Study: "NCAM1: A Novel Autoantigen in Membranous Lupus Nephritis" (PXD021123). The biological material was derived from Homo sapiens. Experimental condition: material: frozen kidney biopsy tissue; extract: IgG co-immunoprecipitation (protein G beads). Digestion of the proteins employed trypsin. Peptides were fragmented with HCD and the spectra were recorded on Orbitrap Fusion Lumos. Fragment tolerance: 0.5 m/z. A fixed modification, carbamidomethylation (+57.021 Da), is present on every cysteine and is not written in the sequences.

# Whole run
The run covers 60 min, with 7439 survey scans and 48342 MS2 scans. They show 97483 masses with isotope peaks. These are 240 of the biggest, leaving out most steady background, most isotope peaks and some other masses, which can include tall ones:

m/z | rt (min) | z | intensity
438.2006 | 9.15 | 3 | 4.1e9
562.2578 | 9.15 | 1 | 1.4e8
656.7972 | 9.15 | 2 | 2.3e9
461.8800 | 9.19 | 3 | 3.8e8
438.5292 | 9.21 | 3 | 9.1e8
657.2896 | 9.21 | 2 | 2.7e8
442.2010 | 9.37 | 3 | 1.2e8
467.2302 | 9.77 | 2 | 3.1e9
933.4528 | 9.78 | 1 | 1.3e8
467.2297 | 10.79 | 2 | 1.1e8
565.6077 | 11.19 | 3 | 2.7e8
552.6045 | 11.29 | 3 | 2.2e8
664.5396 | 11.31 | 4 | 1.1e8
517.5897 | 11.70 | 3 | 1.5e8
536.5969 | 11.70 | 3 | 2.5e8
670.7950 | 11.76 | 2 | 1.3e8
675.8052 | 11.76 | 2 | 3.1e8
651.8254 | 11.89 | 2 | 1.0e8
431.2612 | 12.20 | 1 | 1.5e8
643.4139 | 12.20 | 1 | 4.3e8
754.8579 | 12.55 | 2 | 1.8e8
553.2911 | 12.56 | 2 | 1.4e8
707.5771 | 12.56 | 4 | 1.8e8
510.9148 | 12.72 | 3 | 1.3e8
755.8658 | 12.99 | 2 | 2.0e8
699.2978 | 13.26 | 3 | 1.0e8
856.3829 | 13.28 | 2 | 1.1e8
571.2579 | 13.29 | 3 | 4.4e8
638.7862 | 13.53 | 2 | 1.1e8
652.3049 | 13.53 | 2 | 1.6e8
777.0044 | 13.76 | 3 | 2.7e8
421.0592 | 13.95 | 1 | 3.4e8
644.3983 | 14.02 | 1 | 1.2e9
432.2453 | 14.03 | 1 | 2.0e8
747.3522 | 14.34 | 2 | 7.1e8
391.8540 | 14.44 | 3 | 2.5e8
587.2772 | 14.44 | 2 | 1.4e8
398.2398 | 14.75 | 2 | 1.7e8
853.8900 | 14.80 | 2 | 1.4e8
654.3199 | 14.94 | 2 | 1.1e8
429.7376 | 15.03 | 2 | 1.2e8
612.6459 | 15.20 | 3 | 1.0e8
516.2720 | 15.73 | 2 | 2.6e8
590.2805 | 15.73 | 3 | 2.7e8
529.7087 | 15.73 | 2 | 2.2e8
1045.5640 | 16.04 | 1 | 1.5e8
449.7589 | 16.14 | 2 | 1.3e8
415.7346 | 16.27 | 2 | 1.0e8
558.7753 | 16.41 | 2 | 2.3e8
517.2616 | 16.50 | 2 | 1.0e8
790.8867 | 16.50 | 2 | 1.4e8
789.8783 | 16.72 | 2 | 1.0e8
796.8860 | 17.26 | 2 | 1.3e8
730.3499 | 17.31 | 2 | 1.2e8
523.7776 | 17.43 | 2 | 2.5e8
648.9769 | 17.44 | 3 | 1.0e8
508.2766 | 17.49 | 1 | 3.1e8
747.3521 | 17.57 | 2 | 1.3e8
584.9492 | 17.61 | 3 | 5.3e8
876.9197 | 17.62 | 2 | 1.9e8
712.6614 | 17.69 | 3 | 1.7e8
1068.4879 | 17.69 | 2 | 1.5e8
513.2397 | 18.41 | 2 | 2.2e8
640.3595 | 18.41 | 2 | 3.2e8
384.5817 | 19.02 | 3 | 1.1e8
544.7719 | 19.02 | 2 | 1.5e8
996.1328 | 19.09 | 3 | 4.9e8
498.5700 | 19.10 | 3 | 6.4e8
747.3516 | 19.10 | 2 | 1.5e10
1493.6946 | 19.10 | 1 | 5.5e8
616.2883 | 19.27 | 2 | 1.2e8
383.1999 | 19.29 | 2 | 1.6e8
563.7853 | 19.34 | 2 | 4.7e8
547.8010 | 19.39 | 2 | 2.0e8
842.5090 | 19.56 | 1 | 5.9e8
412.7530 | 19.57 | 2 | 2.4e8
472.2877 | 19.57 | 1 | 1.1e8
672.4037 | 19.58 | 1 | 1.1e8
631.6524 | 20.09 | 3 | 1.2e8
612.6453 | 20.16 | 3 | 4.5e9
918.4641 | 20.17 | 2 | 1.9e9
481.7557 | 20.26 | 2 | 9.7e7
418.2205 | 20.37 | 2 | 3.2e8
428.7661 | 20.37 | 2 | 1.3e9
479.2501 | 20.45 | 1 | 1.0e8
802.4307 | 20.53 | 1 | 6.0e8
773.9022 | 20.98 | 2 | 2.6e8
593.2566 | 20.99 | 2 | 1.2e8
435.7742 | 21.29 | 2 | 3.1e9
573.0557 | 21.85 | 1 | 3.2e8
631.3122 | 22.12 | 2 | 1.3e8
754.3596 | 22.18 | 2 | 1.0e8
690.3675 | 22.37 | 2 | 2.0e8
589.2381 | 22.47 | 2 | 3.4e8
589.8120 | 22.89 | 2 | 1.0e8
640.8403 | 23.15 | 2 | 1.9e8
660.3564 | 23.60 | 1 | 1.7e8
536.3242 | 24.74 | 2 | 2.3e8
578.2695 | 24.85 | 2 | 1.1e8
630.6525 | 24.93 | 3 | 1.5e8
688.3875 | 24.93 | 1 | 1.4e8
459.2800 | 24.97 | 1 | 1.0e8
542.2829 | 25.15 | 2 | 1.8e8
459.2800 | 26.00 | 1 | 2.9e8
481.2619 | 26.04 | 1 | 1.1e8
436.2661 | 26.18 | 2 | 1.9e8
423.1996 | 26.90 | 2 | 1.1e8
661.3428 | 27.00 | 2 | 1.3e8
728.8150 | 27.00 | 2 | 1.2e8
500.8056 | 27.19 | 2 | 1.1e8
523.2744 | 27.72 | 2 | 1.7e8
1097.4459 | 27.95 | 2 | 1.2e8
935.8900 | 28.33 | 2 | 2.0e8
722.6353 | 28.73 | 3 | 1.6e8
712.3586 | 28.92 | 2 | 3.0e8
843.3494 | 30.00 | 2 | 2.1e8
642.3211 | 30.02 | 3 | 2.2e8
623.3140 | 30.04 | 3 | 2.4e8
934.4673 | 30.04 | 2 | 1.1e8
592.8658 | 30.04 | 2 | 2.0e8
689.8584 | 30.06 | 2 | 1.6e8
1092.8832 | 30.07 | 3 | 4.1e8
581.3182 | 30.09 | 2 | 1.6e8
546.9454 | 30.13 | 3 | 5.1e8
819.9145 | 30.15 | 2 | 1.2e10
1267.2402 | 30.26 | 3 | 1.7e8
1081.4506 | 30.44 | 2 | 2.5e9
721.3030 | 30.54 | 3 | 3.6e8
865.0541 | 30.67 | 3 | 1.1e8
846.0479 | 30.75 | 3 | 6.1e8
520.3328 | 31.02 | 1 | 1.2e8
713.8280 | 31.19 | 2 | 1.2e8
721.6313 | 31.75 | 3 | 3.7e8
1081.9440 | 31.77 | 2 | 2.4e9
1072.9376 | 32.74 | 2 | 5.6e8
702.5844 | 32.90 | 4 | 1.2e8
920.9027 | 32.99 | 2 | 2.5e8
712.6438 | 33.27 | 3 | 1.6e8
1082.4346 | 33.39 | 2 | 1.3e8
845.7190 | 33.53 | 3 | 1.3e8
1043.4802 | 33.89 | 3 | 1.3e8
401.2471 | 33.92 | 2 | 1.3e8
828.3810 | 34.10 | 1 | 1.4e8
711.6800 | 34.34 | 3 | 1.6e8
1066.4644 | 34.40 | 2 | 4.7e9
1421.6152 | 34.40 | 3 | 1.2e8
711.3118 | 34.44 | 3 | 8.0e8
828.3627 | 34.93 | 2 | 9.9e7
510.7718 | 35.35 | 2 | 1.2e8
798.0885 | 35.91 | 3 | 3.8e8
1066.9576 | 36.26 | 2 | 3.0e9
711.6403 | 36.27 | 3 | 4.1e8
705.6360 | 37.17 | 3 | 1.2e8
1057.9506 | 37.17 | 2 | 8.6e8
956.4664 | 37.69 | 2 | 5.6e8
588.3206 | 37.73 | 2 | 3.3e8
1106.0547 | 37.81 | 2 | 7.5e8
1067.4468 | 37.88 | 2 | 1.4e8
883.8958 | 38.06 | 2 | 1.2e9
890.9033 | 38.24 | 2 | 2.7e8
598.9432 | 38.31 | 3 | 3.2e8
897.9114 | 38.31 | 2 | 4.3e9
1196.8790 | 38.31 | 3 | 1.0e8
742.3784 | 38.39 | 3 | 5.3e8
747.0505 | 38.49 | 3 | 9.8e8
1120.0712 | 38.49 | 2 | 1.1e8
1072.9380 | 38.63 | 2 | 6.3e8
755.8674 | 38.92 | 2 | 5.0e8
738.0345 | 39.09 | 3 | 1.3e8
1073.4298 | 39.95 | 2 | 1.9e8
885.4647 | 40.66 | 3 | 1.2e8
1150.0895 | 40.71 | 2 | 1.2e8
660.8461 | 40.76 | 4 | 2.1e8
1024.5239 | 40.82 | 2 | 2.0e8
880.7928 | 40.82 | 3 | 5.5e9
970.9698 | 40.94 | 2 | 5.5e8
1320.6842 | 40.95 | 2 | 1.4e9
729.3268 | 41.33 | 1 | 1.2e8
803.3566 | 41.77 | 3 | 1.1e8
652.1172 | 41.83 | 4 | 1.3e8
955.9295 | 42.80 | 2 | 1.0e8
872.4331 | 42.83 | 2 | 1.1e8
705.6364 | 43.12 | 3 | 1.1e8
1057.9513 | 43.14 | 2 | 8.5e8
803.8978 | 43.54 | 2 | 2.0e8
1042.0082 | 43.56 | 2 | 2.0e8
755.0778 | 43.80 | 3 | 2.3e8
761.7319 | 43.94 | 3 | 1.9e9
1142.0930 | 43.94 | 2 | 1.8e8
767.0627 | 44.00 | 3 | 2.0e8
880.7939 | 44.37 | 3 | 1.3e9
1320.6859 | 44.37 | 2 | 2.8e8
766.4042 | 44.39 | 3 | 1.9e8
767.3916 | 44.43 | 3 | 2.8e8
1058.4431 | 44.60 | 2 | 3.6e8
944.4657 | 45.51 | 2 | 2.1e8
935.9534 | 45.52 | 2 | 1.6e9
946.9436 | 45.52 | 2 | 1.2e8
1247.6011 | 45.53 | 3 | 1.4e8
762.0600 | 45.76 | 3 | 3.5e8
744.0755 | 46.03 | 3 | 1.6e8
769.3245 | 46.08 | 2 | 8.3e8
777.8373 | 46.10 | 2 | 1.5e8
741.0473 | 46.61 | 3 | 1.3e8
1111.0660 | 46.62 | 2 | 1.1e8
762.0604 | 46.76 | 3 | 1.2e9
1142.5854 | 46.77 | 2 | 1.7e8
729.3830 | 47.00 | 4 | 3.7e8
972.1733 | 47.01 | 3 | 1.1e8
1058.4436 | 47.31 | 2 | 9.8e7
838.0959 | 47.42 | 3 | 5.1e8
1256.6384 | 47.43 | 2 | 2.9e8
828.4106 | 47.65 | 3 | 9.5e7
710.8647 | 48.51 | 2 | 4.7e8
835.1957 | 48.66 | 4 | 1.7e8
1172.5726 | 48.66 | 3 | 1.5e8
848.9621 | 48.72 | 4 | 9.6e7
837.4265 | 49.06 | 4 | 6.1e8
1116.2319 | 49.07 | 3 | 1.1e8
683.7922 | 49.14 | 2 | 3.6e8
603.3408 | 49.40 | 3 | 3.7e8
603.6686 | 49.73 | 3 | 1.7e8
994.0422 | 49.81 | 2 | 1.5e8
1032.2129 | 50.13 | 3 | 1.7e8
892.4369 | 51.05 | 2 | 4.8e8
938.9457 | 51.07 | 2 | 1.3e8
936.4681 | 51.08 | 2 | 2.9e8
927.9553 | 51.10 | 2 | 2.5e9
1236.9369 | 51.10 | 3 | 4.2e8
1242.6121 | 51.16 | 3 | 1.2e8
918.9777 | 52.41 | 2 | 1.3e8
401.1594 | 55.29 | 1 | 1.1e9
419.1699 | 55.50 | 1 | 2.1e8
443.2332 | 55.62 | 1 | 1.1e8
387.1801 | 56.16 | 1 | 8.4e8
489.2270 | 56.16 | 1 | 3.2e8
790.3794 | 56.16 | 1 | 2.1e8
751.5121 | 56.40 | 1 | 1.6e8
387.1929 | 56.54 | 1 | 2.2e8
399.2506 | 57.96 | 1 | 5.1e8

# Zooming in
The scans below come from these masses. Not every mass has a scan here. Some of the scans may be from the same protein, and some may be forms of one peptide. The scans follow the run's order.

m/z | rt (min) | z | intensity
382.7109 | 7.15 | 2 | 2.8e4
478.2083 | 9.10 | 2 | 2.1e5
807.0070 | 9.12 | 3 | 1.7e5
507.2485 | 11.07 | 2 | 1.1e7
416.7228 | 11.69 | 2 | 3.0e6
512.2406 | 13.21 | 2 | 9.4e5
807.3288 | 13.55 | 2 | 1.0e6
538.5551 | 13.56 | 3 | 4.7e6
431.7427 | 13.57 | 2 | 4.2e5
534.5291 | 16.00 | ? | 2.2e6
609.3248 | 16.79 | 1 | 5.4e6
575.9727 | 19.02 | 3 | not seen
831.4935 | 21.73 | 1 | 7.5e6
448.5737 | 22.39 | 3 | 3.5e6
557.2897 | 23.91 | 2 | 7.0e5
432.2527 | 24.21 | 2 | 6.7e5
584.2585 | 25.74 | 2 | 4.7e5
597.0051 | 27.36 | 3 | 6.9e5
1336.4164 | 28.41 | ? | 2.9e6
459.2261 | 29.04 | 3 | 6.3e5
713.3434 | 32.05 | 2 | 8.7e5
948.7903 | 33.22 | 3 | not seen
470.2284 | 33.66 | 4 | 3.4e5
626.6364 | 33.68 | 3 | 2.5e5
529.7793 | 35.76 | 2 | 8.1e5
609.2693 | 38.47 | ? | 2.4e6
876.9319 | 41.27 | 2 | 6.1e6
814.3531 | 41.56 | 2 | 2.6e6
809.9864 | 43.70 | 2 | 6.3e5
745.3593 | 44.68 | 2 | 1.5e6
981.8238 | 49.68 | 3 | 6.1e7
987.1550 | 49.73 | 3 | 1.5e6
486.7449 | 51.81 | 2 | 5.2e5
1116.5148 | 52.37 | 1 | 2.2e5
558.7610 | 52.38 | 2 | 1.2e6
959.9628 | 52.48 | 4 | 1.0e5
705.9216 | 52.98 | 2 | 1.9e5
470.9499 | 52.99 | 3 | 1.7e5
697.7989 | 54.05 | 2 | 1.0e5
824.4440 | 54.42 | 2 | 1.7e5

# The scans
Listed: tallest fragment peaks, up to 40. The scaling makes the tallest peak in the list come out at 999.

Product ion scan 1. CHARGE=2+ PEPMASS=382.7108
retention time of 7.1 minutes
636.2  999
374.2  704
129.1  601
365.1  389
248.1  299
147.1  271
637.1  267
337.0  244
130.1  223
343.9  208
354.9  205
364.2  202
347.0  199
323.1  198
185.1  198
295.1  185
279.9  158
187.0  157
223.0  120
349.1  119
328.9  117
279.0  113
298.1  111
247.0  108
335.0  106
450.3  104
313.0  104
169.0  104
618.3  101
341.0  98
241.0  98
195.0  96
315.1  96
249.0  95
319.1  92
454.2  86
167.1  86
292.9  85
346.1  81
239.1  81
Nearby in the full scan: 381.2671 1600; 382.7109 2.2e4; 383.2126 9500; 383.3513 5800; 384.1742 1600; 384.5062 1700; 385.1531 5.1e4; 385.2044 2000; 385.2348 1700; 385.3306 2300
Explained peaks: y1 +K = 147.1 | y2 +T = 248.1 | y3 +T = 349.1 | y6 +VTS = 636.2 | y1-18 = 129.1 | b6 or y6-18 = 618.3 | y6+i = 637.1
Ranked matches: {"QVTSTTK": "low, 50%", "QSSTLTK": "low, 40%"}
More than one peptide fits the precursor and some of the fragments.
Source protein: Bile acid receptor (NR1H4, Q96RI1), if the peptide is right

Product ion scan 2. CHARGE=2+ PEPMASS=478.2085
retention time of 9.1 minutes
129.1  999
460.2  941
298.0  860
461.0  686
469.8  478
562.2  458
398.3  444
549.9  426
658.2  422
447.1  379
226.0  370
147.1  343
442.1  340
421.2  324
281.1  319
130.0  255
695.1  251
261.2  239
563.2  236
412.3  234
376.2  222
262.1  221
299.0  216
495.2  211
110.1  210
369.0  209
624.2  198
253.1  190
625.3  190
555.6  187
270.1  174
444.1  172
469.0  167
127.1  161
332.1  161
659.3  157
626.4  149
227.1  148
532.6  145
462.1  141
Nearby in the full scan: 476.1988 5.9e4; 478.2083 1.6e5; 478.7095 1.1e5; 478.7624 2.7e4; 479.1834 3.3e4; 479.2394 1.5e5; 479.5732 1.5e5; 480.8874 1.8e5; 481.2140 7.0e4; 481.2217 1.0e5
Explained peaks: y1 +K = 147.1 | y2 +N = 261.2 | y3 +A = 332.1 | y4 +Y = 495.2 | y5 +Y = 658.2 | y6^2 +H = 398.3 | b2 +CH = 298.0 | b4 +YY = 624.2 | b5 +A = 695.1 | y1-18 = 129.1 | a2 = 270.1 | parent-18^2 = 469.0 | immonium H = 110.1 | y5+i = 659.3
Ranked matches: {"CHYYANK": "very high, 99%"}
Source protein: Collagen alpha-2(IV) chain (COL4A2, P08572)

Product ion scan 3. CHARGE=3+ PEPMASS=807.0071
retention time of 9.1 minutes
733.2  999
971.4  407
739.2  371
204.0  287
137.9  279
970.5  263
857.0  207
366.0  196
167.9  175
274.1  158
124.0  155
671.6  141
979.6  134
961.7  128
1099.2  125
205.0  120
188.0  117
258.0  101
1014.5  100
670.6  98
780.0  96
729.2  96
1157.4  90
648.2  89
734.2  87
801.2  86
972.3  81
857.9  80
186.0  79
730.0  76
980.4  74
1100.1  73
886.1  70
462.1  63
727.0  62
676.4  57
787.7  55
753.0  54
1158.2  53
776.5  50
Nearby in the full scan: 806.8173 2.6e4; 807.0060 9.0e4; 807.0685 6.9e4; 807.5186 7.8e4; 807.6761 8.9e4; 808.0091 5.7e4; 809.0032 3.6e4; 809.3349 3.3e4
Explained peaks: y4 = 462.1 | y17^2 = 961.7 | b15^2 = 886.1 | b6-18 = 739.2
Ranked matches: {"NGYCVYEETGEFM[Oxidation]SSNASEVK picked at isotope +2": "very low, 30%"}
Source protein: Extracellular matrix organizing protein FRAS1 (FRAS1, Q86XX4), if the peptide is right

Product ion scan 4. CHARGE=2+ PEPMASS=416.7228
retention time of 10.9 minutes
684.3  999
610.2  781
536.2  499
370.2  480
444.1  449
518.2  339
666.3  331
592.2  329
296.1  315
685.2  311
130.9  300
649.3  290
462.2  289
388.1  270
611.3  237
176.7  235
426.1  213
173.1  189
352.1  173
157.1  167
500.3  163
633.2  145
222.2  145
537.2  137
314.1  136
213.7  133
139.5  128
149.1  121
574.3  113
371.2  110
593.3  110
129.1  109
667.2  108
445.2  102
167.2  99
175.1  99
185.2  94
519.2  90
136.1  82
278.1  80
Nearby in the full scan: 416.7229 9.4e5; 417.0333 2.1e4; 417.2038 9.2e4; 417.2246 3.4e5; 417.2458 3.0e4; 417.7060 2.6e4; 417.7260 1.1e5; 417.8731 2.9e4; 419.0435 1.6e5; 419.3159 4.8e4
Explained peaks: -
Ranked matches: unassigned

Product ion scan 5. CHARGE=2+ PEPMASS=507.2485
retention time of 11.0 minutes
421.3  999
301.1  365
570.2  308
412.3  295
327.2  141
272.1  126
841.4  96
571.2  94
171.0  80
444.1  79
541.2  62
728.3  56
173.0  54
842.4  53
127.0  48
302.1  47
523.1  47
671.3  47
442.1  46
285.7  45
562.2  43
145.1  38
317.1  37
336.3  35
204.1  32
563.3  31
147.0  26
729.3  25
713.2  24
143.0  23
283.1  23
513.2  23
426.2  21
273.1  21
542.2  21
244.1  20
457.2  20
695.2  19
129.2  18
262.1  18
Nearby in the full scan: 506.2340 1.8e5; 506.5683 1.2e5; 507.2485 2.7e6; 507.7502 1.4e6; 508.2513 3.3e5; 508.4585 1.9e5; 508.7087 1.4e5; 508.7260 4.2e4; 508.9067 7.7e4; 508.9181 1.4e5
Explained peaks: y1 +K = 147.0 | y2 +G = 204.1 | y3 +P[Oxidation] = 317.1 | y5^2 +GL = 244.1 | y7 +P[Oxidation]A = 671.3 | y7^2 = 336.3 | y8 +G = 728.3 | y9 +P[Oxidation] = 841.4 | y9^2 = 421.3 | b2 +GD = 173.0 | y6-17 = 541.2 | a2 = 145.1 | y4-18 or y9-18^2 = 412.3 | y6-17+i = 542.2 | y8+i = 729.3 | y9+i = 842.4
Ranked matches: {"GDP[Oxidation]GP[Oxidation]AGLP[Oxidation]GK": "moderate, 75%"}
Source protein: Collagen alpha-1(V) chain (COL5A1, P20908), if the peptide is right

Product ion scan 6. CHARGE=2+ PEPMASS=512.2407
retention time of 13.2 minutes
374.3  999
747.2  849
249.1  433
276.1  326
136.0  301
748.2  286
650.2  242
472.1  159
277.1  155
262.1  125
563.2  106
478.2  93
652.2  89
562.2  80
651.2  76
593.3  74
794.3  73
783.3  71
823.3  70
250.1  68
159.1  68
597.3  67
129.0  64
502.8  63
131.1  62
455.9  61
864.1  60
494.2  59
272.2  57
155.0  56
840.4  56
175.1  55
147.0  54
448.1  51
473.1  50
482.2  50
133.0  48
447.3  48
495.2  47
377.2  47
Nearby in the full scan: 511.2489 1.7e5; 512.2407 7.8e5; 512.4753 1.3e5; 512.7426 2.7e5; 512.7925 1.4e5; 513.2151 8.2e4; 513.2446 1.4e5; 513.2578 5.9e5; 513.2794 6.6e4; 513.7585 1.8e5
Explained peaks: y1 +R = 175.1 | y2 +T = 276.1 | y4 +SD = 478.2 | y5 +D = 593.3 | y6 +G = 650.2 | y7 +P = 747.2 | y8^2 +Y = 455.9 | b2 +IY = 277.1 | a2 = 249.1 | y7^2 or b3 = 374.3 | immonium Y = 136.0 | y6+i = 651.2
Ranked matches: {"IYPGDSDTR": "very high, 99%"}
Source protein: Immunoglobulin heavy variable 5-51 (IGHV5-51, A0A0C4DH38)

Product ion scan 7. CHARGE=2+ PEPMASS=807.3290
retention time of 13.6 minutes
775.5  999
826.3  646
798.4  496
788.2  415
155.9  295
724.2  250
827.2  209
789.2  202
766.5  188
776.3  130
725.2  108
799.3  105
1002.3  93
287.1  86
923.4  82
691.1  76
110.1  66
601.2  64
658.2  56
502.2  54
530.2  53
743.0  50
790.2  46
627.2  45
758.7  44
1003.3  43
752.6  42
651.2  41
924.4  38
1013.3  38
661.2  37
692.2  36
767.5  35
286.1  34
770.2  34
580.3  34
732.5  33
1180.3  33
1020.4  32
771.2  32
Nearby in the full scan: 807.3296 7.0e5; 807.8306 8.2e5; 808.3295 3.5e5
Explained peaks: y1 +H = 155.9 | y2 +M = 287.1 | y5 +PCM[Oxidation] = 691.1 | y6 +P = 788.2 | y9 +GPA = 1013.3 | y13^2 = 743.0 | b2 +ER = 286.1 | b4 +DE = 530.2 | b5 +A = 601.2 | b6 +G = 658.2 | b8 +PA = 826.3 | b9 +P = 923.4 | b10 +P = 1020.4 | b11 +C = 1180.3 | y6-18 = 770.2 | b10-18 = 1002.3 | a4 = 502.2 | parent-18^2 = 798.4 | immonium H = 110.1 | y5+i = 692.2 | y6+i = 789.2 | b8+i = 827.2 | b9+i = 924.4
Ranked matches: {"ERDEAGPAPPCM[Oxidation]MH": "high, 85%", "ERDEAGPAPPCMM[Oxidation]H": "very low, 5%", "ERDEAGPAPP[Oxidation]CMMH": "very low, 5%"}
Localization is not certain.
Source protein: Tubulointerstitial nephritis antigen-like (TINAGL1, Q9GZM7)

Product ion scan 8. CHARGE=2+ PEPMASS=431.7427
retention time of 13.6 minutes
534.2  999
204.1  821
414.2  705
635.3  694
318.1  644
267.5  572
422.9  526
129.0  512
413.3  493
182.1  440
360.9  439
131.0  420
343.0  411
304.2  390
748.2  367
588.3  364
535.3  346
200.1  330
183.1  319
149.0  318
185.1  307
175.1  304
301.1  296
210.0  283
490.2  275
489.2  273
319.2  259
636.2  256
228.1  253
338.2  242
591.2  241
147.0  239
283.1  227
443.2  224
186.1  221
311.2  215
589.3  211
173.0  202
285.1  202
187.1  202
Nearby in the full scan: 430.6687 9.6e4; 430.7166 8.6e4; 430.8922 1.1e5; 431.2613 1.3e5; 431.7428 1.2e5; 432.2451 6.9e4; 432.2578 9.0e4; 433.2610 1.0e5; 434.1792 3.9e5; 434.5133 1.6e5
Explained peaks: y1 +R = 175.1 | y2 +Y = 338.2 | y4 +PV = 534.2 | y5 +T = 635.3 | y5^2 = 318.1 | b2 +QV = 228.1 | b2-18 = 210.0 | b3-18 = 311.2 | a2 = 200.1 | a3 = 301.1 | parent-18^2 = 422.9 | y4+i = 535.3 | y5+i = 636.2
Ranked matches: {"QVTPVYR": "high, 90%"}
Source protein: Tubulointerstitial nephritis antigen-like (TINAGL1, Q9GZM7)

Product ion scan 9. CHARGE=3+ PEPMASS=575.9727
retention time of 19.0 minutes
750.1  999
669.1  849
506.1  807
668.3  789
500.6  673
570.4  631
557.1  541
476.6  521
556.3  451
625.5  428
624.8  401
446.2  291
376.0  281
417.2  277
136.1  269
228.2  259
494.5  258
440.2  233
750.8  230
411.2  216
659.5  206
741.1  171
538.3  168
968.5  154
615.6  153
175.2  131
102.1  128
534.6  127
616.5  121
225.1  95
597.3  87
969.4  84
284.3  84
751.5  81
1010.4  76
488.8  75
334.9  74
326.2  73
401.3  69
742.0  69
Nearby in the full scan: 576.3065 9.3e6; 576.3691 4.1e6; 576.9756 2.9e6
Explained peaks: y1 +R = 175.2 | y3 +PE = 401.3 | y9 = 1010.4 | y9^2 = 506.1 | y10^2 +T = 556.3 | y11^2 +H = 624.8 | y11^3 = 417.2 | y12^2 +S = 668.3 | y12^3 = 446.2 | y13^2 +Y = 750.1 | y14^3 +I = 538.3 | b3 +GGI = 228.2 | y12-18^2 = 659.5 | y13-18^2 = 741.1 | b10^2 or y13^3 = 500.6 | b6-18 or y5-17 = 597.3 | parent-18^3 = 570.4 | immonium Y = 136.1
Ranked matches: {"GGIYSHTPVSLGRPER": "very high, 99%"}
Source protein: Tubulointerstitial nephritis antigen-like (TINAGL1, Q9GZM7)

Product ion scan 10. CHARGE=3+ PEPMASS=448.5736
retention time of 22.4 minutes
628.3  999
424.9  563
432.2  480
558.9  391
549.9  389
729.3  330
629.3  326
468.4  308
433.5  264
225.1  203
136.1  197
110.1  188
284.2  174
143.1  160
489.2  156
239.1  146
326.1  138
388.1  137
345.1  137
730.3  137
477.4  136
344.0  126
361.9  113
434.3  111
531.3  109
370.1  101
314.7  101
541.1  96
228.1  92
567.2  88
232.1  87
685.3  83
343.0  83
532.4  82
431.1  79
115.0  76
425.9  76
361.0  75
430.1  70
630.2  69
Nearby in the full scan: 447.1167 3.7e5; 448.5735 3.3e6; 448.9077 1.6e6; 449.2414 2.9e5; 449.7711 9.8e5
Compared with scan 9, this peptide measures about 382.20 Da lighter. Shared peaks include that scan's b3. Shifted by that mass, divided by the ion's charge: scan 9's y9 to 628.3 (y6 here), y9^2 to 314.7 (y6^2 here), y12^2 to 477.4 (y9^2 here), y13^2 to 558.9 (y10^2 here).
Explained peaks: y2 +GR = 232.1 | y3 +L = 345.1 | y4 +S = 432.2 | y5 +V = 531.3 | y6 +P = 628.3 | y6^2 = 314.7 | y7 +T = 729.3 | y9^2 +SH = 477.4 | y10^2 +Y = 558.9 | b2 +GG = 115.0 | b3 +I = 228.1 | immonium H = 110.1 | immonium Y = 136.1 | y6+i = 629.3 | y7+i = 730.3
Ranked matches: {"GGIYSHTPVSLGR": "very high, 99%"}
Source protein: Tubulointerstitial nephritis antigen-like (TINAGL1, Q9GZM7)

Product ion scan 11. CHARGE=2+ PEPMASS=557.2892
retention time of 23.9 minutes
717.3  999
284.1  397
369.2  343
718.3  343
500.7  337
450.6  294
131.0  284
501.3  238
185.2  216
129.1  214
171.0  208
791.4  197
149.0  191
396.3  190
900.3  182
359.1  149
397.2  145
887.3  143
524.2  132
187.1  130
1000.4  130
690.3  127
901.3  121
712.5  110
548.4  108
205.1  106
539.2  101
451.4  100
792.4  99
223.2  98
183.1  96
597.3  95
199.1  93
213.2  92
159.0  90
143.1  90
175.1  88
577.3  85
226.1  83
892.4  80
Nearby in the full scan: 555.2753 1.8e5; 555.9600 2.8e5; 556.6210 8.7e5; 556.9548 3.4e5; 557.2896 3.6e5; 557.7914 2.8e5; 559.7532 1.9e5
Explained peaks: y1 +R = 175.1 | y7 = 717.3 | y7^2 = 359.1 | y9 +GL = 887.3 | y10 +P[Oxidation] = 1000.4 | y10^2 = 500.7 | b3 +IP[Oxidation]G = 284.1 | b4 +L = 397.2 | a2 = 199.1 | a4 = 369.2 | parent-18^2 = 548.4 | y7+i = 718.3
Ranked matches: {"IP[Oxidation]GLP[Oxidation]GAP[Oxidation]GMR": "low, 55%", "IP[Oxidation]GLP[Oxidation]GAPGM[Oxidation]R": "very low, 5%", "IP[Oxidation]GLPGAP[Oxidation]GM[Oxidation]R": "very low, 5%"}
Localization is not certain.
Source protein: Collagen alpha-4(IV) chain (COL4A4, P53420), if the peptide is right

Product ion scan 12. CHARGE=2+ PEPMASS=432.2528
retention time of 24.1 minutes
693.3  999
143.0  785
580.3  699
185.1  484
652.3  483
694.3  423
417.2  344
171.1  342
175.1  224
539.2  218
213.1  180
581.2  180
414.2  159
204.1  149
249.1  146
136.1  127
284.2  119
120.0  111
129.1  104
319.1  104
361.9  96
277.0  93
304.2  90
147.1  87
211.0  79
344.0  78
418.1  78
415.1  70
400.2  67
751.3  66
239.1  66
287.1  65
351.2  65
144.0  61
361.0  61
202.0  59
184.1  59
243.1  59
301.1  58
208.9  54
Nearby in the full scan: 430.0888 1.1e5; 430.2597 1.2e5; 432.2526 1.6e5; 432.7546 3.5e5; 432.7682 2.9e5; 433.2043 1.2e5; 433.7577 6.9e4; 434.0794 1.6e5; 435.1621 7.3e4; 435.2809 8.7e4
Explained peaks: y1 +R = 175.1 | y2 +E = 304.2 | y3 +L = 417.2 | y4 +Y = 580.3 | y5 +L = 693.3 | b2 +AV = 171.1 | b3 +L = 284.2 | y2-17 = 287.1 | y3-17 = 400.2 | a2 = 143.0 | immonium Y = 136.1 | y3+i = 418.1 | y4+i = 581.2 | y5+i = 694.3
Ranked matches: {"AVLYLER": "very high, 99%"}
Source protein: Complement component C8 gamma chain (C8G, P07360)

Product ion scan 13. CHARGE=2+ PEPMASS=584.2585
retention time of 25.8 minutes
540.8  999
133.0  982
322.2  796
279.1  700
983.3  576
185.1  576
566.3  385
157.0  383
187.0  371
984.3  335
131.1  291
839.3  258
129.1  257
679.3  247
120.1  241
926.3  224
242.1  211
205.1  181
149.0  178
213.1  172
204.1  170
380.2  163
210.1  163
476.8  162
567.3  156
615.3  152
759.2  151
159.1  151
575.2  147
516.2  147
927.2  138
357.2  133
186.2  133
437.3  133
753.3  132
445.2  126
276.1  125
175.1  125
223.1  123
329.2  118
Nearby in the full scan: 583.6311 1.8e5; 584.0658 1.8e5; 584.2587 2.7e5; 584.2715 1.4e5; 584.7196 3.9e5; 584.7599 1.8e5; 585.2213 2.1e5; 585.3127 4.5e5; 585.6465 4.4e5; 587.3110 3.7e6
Explained peaks: y1 +R = 175.1 | y2 +F = 322.2 | y3 +D = 437.3 | y4 +E = 566.3 | y5 +L = 679.3 | y6 +C = 839.3 | y7 +S = 926.3 | y8 +G = 983.3 | y9^2 +P = 540.8 | b2 +SP = 185.1 | b3 +G = 242.1 | b4 +S = 329.2 | a2 = 157.0 | parent-18^2 = 575.2 | immonium F = 120.1 | y4+i = 567.3 | y7+i = 927.2 | y8+i = 984.3
Ranked matches: {"SPGSCLEDFR": "very high, 99%"}
Source protein: Collagen alpha-2(IV) chain (COL4A2, P08572) (or a close relative)

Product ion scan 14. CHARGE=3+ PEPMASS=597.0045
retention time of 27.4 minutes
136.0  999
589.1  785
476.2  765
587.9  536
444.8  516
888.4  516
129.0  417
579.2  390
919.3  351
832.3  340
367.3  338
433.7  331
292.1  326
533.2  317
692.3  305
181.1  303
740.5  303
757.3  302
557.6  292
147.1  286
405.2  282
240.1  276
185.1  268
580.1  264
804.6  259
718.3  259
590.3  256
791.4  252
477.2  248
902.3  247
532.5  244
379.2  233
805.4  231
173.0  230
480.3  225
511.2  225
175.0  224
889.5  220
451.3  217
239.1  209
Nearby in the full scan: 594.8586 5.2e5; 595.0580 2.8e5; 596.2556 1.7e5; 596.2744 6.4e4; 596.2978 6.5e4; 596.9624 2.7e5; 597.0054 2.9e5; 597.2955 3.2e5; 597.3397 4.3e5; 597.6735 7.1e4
Explained peaks: y1 +K = 147.1 | y3 +YG = 367.3 | y5 +VI = 579.2 | y6 +L = 692.3 | y7 +V = 791.4 | y8 +P = 888.4 | y8^2 = 444.8 | b2 +YQ = 292.1 | b8^2 = 451.3 | y1-18 = 129.0 | y4 or y9^2 = 480.3 | immonium Y = 136.0 | y8+i = 889.5
Ranked matches: {"YQQKPGQAPVLVIYGK": "very high, 99%"}
Source protein: Immunoglobulin lambda variable 3-19 (IGLV3-19, P01714)

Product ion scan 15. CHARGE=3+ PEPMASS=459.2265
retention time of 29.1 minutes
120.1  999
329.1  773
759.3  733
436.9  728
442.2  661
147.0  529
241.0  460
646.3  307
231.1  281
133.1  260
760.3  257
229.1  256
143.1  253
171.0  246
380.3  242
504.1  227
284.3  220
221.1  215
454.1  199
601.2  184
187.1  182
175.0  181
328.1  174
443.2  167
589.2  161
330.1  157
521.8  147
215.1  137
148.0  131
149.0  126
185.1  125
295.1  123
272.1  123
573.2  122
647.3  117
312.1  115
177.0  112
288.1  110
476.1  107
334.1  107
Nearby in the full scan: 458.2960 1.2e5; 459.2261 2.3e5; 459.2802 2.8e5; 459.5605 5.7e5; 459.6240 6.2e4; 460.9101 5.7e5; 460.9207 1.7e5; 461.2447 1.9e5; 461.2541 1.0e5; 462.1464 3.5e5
Explained peaks: y1 +R = 175.0 | y2 +P = 272.1 | y3 +G = 329.1 | y4 +I = 442.2 | y5 +F = 589.2 | y5^2 = 295.1 | y6 +G = 646.3 | y7 +P[Oxidation] = 759.3 | y7^2 = 380.3 | y8^2 +P[Oxidation] = 436.9 | y10^2 +P[Oxidation]G = 521.8 | b2 +EG = 187.1 | b3 +F = 334.1 | b5 +P[Oxidation]G = 504.1 | b12^2 = 601.2 | y3-17 = 312.1 | a5 = 476.1 | immonium F = 120.1 | y4+i = 443.2 | y6+i = 647.3 | y7+i = 760.3
Ranked matches: {"EGFP[Oxidation]GP[Oxidation]P[Oxidation]GFIGPR": "moderate, 75%"}
Source protein: Collagen alpha-2(IV) chain (COL4A2, P08572), if the peptide is right

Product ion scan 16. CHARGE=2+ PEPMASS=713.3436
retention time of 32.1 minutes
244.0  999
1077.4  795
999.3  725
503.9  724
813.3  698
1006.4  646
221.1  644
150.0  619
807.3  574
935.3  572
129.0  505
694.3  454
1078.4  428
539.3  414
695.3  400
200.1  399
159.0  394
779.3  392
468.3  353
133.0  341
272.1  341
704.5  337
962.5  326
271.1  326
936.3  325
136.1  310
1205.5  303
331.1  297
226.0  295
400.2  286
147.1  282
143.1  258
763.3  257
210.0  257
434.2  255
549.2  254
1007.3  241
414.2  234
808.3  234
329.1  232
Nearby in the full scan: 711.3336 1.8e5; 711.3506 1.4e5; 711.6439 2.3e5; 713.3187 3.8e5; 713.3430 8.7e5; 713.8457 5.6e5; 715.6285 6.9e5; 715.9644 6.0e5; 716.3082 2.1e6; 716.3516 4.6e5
Explained peaks: y1 +M = 150.0 | y2 +A = 221.1 | b2 +DQ = 244.0 | b6 = 694.3 | b7 +I = 807.3 | b8 +Q = 935.3 | b8^2 = 468.3 | b9 +A = 1006.4 | b9^2 = 503.9 | b10 +A = 1077.4 | b10^2 = 539.3 | b11 +Q = 1205.5 | y3-18 = 331.1 | b2-18 = 226.0 | a3 = 329.1 | parent-18^2 = 704.5 | b7+i = 808.3 | b8+i = 936.3 | b9+i = 1007.3 | b10+i = 1078.4
Ranked matches: {"DQLEAHIQAAQAM": "very high, 99%"}
Source protein: Laminin subunit alpha-5 (LAMA5, O15230)

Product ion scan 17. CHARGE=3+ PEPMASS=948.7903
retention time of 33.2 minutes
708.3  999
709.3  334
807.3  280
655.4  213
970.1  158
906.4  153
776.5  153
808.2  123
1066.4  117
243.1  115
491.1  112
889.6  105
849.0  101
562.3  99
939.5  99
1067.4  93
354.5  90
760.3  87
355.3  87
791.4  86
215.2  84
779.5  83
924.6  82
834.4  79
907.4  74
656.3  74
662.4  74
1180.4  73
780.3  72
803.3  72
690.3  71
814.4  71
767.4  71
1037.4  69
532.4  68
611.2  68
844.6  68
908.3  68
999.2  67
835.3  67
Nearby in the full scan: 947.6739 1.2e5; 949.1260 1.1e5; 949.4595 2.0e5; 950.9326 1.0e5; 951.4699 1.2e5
Explained peaks: y6 = 611.2 | y7 +P = 708.3 | y8 +V = 807.3 | y9 +V = 906.4 | y10 +C = 1066.4 | y11 +N = 1180.4 | b2 +IE = 243.1 | b10 = 1037.4 | b13^2 +GQT = 662.4 | b15^2 +LD = 776.5 | b18^2 +LNC = 970.1 | y7-18 = 690.3 | b15-18^2 = 767.4 | a2 = 215.2 | y7+i = 709.3 | y8+i = 808.2 | y9+i = 907.4 | y10+i = 1067.4
Ranked matches: {"IEPSSSHVAEGQTLDLNCVVPGQAHAQ": "high, 90%"}
Source protein: Basement membrane-specific heparan sulfate proteoglycan core protein (HSPG2, P98160)

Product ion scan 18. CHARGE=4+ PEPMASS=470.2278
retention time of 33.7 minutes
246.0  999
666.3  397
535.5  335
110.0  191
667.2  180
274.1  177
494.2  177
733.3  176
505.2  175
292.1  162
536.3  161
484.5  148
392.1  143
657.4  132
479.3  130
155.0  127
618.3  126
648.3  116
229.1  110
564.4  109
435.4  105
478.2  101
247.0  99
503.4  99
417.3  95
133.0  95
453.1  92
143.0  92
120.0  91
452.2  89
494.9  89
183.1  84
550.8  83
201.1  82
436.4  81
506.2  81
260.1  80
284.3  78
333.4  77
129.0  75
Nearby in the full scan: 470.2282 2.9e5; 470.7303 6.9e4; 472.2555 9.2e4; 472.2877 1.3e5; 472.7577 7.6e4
Explained peaks: y3 +GCR = 392.1 | y4 +L = 505.2 | y5 +L = 618.3 | y8^2 +SHD = 479.3 | y11^2 +WGL = 657.4 | b2 +CL = 274.1 | b8-18^2 = 452.2 | a1 = 133.0 | a2 = 246.0 | y9^2 or y14^3 = 535.5 | y10^2 or b10-18^2 = 564.4 | y6 or b6-18 = 733.3 | immonium H = 110.0
Ranked matches: {"CLPGHWGLSHDLLGCR": "very high, 99%"}
Source protein: Laminin subunit beta-2 (LAMB2, P55268)

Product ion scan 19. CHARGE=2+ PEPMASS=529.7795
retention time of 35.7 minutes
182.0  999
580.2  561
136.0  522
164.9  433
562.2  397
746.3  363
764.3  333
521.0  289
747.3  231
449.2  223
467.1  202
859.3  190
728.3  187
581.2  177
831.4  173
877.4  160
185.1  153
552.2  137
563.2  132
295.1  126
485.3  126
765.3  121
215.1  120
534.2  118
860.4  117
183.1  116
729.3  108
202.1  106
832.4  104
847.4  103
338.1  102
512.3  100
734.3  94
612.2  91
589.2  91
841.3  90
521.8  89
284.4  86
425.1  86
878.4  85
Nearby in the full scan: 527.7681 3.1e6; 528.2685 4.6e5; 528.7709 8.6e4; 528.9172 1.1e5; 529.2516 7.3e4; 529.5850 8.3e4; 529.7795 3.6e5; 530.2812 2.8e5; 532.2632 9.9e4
Explained peaks: y1 +Y = 182.0 | y2 +L = 295.1 | y6 = 729.3 | b4 = 467.1 | b5 +L = 580.2 | b7 +PS = 764.3 | b8 +L = 877.4 | y1-17 = 164.9 | b4-18 = 449.2 | b5-18 = 562.2 | b7-18 = 746.3 | b8-18 = 859.3 | a2 = 215.1 | a5 = 552.2 | immonium Y = 136.0 | b5-18+i = 563.2 | b5+i = 581.2 | b7+i = 765.3 | b8-18+i = 860.4 | b8+i = 878.4
Ranked matches: {"ELSHLPSLY": "very high, 99%"}
Source protein: Complement component C7 (C7, P10643)

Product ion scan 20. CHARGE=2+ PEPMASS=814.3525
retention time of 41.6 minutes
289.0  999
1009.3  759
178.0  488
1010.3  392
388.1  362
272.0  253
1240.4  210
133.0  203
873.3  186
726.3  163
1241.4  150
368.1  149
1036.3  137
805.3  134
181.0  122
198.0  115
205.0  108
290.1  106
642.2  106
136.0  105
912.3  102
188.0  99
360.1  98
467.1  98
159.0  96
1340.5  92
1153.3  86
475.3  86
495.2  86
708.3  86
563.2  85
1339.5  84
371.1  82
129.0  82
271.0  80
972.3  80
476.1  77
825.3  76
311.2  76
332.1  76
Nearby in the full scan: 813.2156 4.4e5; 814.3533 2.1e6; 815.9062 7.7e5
Explained peaks: y1 +W = 205.0 | y2 +Y = 368.1 | y6 = 912.3 | y7 +P = 1009.3 | y9 +GS = 1153.3 | y10 +S = 1240.4 | y11 +V = 1339.5 | b2 +CQ = 289.0 | b3 +V = 388.1 | y1-17 = 188.0 | b2-18 = 271.0 | b2-17 = 272.0 | b3-17 = 371.1 | a1 = 133.0 | a3 = 360.1 | parent-18^2 = 805.3 | immonium Y = 136.0 | immonium W = 159.0 | y7+i = 1010.3 | y10+i = 1241.4
Ranked matches: {"CQVSGSPPHYFYW": "very high, 99%"}
Source protein: Basement membrane-specific heparan sulfate proteoglycan core protein (HSPG2, P98160)

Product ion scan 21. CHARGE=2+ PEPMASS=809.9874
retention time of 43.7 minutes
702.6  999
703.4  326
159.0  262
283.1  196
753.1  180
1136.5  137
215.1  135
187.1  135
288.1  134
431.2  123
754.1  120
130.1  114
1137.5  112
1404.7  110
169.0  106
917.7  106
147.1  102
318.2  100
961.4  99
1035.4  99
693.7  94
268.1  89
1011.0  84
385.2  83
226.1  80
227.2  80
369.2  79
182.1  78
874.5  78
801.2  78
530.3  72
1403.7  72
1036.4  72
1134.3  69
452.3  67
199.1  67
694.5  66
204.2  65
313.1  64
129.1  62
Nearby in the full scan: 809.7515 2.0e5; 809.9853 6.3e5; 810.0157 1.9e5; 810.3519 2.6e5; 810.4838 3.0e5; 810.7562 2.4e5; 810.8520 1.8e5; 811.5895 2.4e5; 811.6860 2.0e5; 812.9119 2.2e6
Explained peaks: -
Ranked matches: unassigned

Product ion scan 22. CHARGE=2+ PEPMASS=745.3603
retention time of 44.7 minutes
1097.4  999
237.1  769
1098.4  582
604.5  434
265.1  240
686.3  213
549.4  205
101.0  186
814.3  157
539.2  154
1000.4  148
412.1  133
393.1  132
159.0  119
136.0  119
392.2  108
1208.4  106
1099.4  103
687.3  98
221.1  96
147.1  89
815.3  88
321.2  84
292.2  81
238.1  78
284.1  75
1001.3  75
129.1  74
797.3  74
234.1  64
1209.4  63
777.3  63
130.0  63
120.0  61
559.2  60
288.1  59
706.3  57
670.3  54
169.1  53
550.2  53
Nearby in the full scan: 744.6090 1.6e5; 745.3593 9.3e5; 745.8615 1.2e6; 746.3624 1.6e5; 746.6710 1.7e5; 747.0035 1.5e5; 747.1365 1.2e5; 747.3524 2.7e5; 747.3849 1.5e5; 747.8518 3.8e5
Explained peaks: y1 +K = 147.1 | y2 +S = 234.1 | y3 +S = 321.2 | y4 +A = 392.2 | y5 +F = 539.2 | y6 +F = 686.3 | y7 +Q = 814.3 | y8 +W = 1000.4 | y9 +P = 1097.4 | y9^2 = 549.4 | b2 +TY = 265.1 | b3 +Q = 393.1 | y1-18 = 129.1 | y7-17 = 797.3 | y10-17 = 1208.4 | y10-18^2 = 604.5 | a2 = 237.1 | immonium F = 120.0 | immonium Y = 136.0 | immonium W = 159.0 | y6+i = 687.3 | y7+i = 815.3 | y8+i = 1001.3 | y10-17+i = 1209.4
Ranked matches: {"TYQPWQFFASSK": "very high, 99%"}
Source protein: Laminin subunit alpha-5 (LAMA5, O15230)

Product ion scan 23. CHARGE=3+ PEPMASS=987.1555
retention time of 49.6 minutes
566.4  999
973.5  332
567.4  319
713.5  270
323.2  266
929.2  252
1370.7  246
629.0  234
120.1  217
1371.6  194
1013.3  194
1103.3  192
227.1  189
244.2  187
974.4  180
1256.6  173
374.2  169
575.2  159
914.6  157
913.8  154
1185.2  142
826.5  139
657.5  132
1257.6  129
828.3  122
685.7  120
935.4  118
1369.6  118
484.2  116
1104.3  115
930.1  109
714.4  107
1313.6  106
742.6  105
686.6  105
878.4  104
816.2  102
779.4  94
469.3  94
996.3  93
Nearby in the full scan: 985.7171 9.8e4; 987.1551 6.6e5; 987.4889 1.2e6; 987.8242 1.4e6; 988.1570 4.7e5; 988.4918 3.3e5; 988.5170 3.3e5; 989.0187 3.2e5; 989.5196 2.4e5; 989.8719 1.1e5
Explained peaks: y2 +PK = 244.2 | y4 +PK = 469.3 | y5 +P = 566.4 | y6 +F = 713.5 | y7 +L = 826.5 | y8 +F = 973.5 | y11 +PSV = 1256.6 | y11^2 = 629.0 | y12^2 +G = 657.5 | y13 +G = 1370.7 | y13^2 = 685.7 | y14^2 +L = 742.6 | y15^2 +F = 816.2 | y17^2 +PE = 929.2 | y19^2 +PA = 1013.3 | y22^2 +PSC = 1185.2 | y25^3 +P[Oxidation]PC = 913.8 | b10 = 1103.3 | y2-17 = 227.1 | b8 or b18-18^2 = 935.4 | y12 or y24^2 = 1313.6 | immonium F = 120.1 | y5+i = 567.4 | y6+i = 714.4 | y8+i = 974.4 | b10+i = 1104.3 | y11+i = 1257.6 | y13+i = 1371.6
Ranked matches: {"YGP[Oxidation]PCPSCPAPEFLGGPSVFLFPPKPK": "very low, 25%", "YGPP[Oxidation]CPSCPAPEFLGGPSVFLFPPKPK": "very low, 25%", "YGPPCP[Oxidation]SCPAPEFLGGPSVFLFPPKPK": "very low, 20%"}
Localization is not certain.
Source protein: Immunoglobulin heavy constant gamma 4 (IGHG4, P01861), if the peptide is right

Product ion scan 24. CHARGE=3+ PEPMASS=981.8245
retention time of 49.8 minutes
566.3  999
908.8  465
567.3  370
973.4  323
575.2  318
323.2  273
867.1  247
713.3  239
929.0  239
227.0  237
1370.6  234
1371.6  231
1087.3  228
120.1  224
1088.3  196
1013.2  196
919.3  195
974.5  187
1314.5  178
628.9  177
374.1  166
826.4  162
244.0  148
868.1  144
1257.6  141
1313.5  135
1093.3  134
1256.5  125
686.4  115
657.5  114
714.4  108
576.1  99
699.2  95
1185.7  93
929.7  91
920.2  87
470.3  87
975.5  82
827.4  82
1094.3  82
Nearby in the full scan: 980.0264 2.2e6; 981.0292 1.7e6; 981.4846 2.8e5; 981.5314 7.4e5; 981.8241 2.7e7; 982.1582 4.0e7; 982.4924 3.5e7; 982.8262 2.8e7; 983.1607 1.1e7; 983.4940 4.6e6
Explained peaks: y2 +PK = 244.0 | y5 +PPK = 566.3 | y6 +F = 713.3 | y7 +L = 826.4 | y8 +F = 973.4 | y11 +PSV = 1256.5 | y11^2 = 628.9 | y13 +GG = 1370.6 | y13^2 = 686.4 | y17^2 = 929.0 | y19^2 +PA = 1013.2 | y20^2 +C = 1093.3 | y25^3 = 908.8 | b5 = 575.2 | b8 +PSC = 919.3 | b10 +PA = 1087.3 | y2-17 = 227.0 | y5+i = 567.3 | b5+i = 576.1 | y6+i = 714.4 | y7+i = 827.4 | b8+i = 920.2 | y8+i = 974.5 | b10+i = 1088.3 | y13+i = 1371.6
Ranked matches: {"YGPPCPSCPAPEFLGGPSVFLFPPKPK": "very high, 99%"}
Source protein: Immunoglobulin heavy constant gamma 4 (IGHG4, P01861)

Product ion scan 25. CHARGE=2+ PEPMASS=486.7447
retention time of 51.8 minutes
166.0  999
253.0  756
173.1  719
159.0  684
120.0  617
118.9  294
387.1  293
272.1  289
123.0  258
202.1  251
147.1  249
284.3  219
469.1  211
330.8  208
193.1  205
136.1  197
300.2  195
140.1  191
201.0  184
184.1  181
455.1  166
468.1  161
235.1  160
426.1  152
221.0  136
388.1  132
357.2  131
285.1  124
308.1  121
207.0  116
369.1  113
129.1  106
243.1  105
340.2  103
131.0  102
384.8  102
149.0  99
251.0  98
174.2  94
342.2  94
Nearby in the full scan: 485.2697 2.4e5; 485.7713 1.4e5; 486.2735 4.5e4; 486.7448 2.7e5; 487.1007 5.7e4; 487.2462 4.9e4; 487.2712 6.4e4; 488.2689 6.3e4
Explained peaks: y1 +F = 166.0 | y2 +S = 253.0 | b2 +SL = 201.0 | b3 +W = 387.1 | b3-18 = 369.1 | a2 = 173.1 | immonium F = 120.0 | immonium Y = 136.1 | immonium W = 159.0
Ranked matches: {"SLWIGYSF": "high, 95%"}
Source protein: Collagen alpha-2(IV) chain (COL4A2, P08572) (or a close relative)

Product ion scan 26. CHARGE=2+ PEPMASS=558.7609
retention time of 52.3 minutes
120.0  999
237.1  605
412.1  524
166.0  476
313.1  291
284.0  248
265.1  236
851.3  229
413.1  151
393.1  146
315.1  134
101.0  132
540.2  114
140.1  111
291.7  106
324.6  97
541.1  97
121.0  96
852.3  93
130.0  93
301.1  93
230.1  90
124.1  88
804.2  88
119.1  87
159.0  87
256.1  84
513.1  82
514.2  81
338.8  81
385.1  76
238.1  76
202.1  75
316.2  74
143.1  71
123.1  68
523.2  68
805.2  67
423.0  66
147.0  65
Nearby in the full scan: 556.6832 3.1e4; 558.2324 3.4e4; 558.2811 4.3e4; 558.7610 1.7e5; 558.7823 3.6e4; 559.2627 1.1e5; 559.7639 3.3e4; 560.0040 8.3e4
Relative to scan 22, the neutral mass is about 373.20 Da lighter. Shared peaks include that scan's b2 and b3. Moved by the same mass: scan 22's y5 to 166.0 (y1 here), y6 to 313.1 (y2 here).
Explained peaks: y1 +F = 166.0 | y2 +F = 313.1 | y6 = 852.3 | b2 +TY = 265.1 | b3 +Q = 393.1 | b6 +PWQ = 804.2 | y3-18 = 423.0 | a2 = 237.1 | immonium F = 120.0 | immonium W = 159.0
Ranked matches: {"TYQPWQFF": "high, 95%"}
Source protein: Laminin subunit alpha-5 (LAMA5, O15230)

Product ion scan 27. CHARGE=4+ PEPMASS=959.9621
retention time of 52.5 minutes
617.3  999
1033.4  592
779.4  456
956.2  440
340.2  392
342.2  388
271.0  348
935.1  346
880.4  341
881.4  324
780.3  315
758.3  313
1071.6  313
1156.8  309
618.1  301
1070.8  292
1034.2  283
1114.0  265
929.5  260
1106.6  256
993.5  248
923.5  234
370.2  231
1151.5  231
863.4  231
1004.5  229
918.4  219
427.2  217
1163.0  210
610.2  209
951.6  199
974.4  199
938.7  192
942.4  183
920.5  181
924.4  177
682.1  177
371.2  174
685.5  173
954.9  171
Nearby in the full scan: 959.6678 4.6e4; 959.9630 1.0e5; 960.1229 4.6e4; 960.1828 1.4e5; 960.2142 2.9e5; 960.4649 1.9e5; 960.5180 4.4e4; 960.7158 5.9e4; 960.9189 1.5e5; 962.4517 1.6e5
Explained peaks: y8 = 758.3 | y9 +C = 918.4 | y17^2 = 935.1 | y20^2 +ETL = 1106.6 | y21^2 +L = 1163.0 | y25^3 = 923.5 | y29^3 = 1070.8 | y30^3 +E = 1114.0 | y31^3 +Q = 1156.8 | b3 +VGN = 271.0 | b4 +V = 370.2 | b6-17 = 610.2
Ranked matches: {"VGNVQELSELSEQVLETLHDAM[Oxidation]HETLCPGVTDAAK": "very low, 35%"}
Source protein: Collagen alpha-3(VI) chain (COL6A3, P12111), if the peptide is right

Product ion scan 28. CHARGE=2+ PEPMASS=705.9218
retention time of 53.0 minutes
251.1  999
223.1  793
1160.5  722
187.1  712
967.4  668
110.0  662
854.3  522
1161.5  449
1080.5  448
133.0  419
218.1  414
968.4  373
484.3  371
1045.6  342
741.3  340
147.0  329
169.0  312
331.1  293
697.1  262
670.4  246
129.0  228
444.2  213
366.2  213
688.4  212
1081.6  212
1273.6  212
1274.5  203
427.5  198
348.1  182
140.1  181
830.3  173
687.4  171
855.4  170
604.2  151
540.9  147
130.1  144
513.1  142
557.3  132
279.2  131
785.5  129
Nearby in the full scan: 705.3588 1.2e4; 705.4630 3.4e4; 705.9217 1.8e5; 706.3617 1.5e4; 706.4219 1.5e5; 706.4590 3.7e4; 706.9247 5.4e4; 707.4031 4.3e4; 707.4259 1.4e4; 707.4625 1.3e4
Explained peaks: y1 +K = 147.0 | y2 +A = 218.1 | y3 +L = 331.1 | y4 +L = 444.2 | y5 +L = 557.3 | y6 +I = 670.4 | y7 +D = 785.5 | y9 +FL = 1045.6 | y10 +D = 1160.5 | y11 +L = 1273.6 | b2 +HL = 251.1 | b3 +D = 366.2 | b4 +F = 513.1 | b6 +LD = 741.3 | b7 +I = 854.3 | b8 +L = 967.4 | b8^2 = 484.3 | b9 +L = 1080.5 | b9^2 = 540.9 | y1-18 = 129.0 | b3-18 = 348.1 | a2 = 223.1 | parent-18^2 = 697.1 | b7+i = 855.4 | b8+i = 968.4 | b9+i = 1081.6 | y10+i = 1161.5 | y11+i = 1274.5
Ranked matches: {"HLDFLDILLLAK": "very high, 99%"}
Source protein: Cytochrome P450 4A11 (CYP4A11, Q02928) (or a close relative)

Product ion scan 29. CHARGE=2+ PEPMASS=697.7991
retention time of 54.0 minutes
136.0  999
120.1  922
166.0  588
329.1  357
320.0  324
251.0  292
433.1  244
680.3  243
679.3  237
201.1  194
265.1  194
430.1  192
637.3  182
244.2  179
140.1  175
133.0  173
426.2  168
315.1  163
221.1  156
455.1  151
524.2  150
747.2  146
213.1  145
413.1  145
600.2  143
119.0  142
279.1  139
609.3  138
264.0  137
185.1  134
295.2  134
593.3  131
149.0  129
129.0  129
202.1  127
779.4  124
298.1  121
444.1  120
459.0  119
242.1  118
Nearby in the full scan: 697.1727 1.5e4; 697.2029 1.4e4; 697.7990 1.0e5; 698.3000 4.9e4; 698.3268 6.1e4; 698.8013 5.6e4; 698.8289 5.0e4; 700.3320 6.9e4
Explained peaks: y1 +F = 166.0 | y2 +Y = 329.1 | y3 +D = 444.1 | b3 +DGF = 320.0 | b5 +FG = 524.2 | b6 +L = 637.3 | immonium F = 120.1 | immonium Y = 136.0
Ranked matches: {"DGFFGLDQADYF": "very high, 99%"}
Source protein: Laminin subunit alpha-5 (LAMA5, O15230)

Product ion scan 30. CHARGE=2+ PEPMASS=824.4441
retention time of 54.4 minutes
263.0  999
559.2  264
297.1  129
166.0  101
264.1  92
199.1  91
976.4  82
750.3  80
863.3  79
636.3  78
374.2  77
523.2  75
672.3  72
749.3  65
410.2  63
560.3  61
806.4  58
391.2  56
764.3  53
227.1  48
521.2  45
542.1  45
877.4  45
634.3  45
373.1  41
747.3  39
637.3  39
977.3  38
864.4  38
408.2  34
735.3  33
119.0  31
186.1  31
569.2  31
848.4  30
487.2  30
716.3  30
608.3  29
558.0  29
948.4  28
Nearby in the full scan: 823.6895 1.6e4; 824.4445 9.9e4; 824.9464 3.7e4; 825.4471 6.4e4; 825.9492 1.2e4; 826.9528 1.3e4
Explained peaks: y1 +M[Oxidation] = 166.0 | y2 +P = 263.0 | y3 +Q = 391.2 | y5 +PA = 559.2 | y6 +L = 672.3 | b2 +LL = 227.1 | b5 +VQD = 569.2 | b6 +F = 716.3 | b7 +F = 863.3 | b8 +L = 976.4 | y3-18 = 373.1 | y3-17 = 374.2 | y5-17 = 542.1 | a2 = 199.1 | a8 = 948.4 | y5+i = 560.3 | b7+i = 864.4 | b8+i = 977.3
Ranked matches: {"LLVQDFFLLPAQPM[Oxidation]": "moderate, 75%", "LLVQDFFLLPAQP[Oxidation]M": "very low, 20%"}
Localization is not certain.
Source protein: Kynurenine 3-monooxygenase (KMO, O15229)

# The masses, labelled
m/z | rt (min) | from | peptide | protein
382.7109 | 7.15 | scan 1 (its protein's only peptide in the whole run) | QVTSTTK (uncertain) | NR1H4, if the peptide is right (rests on one peptide)
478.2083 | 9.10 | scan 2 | CHYYANK | COL4A2
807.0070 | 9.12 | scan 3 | NGYCVYEETGEFM[Oxidation]SSNASEVK picked at isotope +2 (only a guess) | FRAS1, if the peptide is right
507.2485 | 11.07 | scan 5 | GDP[Oxidation]GP[Oxidation]AGLP[Oxidation]GK (uncertain) | COL5A1, if the peptide is right
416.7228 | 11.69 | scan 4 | unknown | -
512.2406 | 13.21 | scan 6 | IYPGDSDTR | IGHV5-51
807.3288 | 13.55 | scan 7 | ERDEAGPAPPCM[Oxidation]MH (site uncertain) | TINAGL1
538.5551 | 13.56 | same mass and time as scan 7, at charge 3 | ERDEAGPAPPCM[Oxidation]MH (site uncertain) | TINAGL1
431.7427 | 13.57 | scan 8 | QVTPVYR | TINAGL1
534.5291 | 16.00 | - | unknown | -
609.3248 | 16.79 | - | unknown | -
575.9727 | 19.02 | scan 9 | GGIYSHTPVSLGRPER | TINAGL1
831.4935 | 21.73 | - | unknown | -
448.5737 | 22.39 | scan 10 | GGIYSHTPVSLGR | TINAGL1
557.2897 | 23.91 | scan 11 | IP[Oxidation]GLP[Oxidation]GAP[Oxidation]GMR (uncertain) | COL4A4, if the peptide is right
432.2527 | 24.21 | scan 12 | AVLYLER | C8G
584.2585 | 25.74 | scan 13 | SPGSCLEDFR | COL4A2 (or a close relative)
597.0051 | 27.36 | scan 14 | YQQKPGQAPVLVIYGK | IGLV3-19
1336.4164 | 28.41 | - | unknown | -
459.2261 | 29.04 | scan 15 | EGFP[Oxidation]GP[Oxidation]P[Oxidation]GFIGPR (uncertain) | COL4A2, if the peptide is right
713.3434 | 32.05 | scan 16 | DQLEAHIQAAQAM | LAMA5
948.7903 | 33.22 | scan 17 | IEPSSSHVAEGQTLDLNCVVPGQAHAQ | HSPG2
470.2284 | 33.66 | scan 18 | CLPGHWGLSHDLLGCR | LAMB2
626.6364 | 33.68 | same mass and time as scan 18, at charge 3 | CLPGHWGLSHDLLGCR | LAMB2
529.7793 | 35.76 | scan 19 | ELSHLPSLY | C7
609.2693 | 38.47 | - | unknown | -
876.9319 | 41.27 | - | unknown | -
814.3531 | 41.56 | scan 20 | CQVSGSPPHYFYW | HSPG2
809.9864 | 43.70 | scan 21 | unknown | -
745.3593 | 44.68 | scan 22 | TYQPWQFFASSK | LAMA5
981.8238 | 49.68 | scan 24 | YGPPCPSCPAPEFLGGPSVFLFPPKPK | IGHG4
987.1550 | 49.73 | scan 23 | YGP[Oxidation]PCPSCPAPEFLGGPSVFLFPPKPK (only a guess) | IGHG4, if the peptide is right
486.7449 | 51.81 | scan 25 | SLWIGYSF | COL4A2 (or a close relative)
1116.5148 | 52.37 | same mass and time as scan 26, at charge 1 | TYQPWQFF | LAMA5
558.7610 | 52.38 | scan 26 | TYQPWQFF | LAMA5
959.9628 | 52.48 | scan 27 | VGNVQELSELSEQVLETLHDAM[Oxidation]HETLCPGVTDAAK (only a guess) | COL6A3, if the peptide is right
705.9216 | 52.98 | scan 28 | HLDFLDILLLAK | CYP4A11 (or a close relative)
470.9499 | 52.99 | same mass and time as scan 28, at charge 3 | HLDFLDILLLAK | CYP4A11 (or a close relative)
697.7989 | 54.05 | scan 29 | DGFFGLDQADYF | LAMA5
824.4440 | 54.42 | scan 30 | LLVQDFFLLPAQPM[Oxidation] (site uncertain) | KMO

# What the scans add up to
- Scans 2, 13 and 25: 3 peptides of Collagen alpha-2(IV) chain (COL4A2, P08572). These scans cover residues 1618-1625, 1642-1651 and 1665-1671 of its 1712 residues. 2 of the peptides could also come from a close relative. Scan 15 may belong here too.
- Scans 7, 8, 9 and 10: 4 peptides of Tubulointerstitial nephritis antigen-like (TINAGL1, Q9GZM7). These scans cover residues 299-312, 339-345 and 378-393 of its 467 residues.
- Scans 16, 22, 26 and 29: 4 peptides of Laminin subunit alpha-5 (LAMA5, O15230). These scans cover residues 181-192, 813-824 and 2605-2617 of its 3695 residues.
- Scans 17 and 20: 2 peptides of Basement membrane-specific heparan sulfate proteoglycan core protein (HSPG2, P98160). These scans cover residues 1698-1710 and 2156-2182 of its 4391 residues.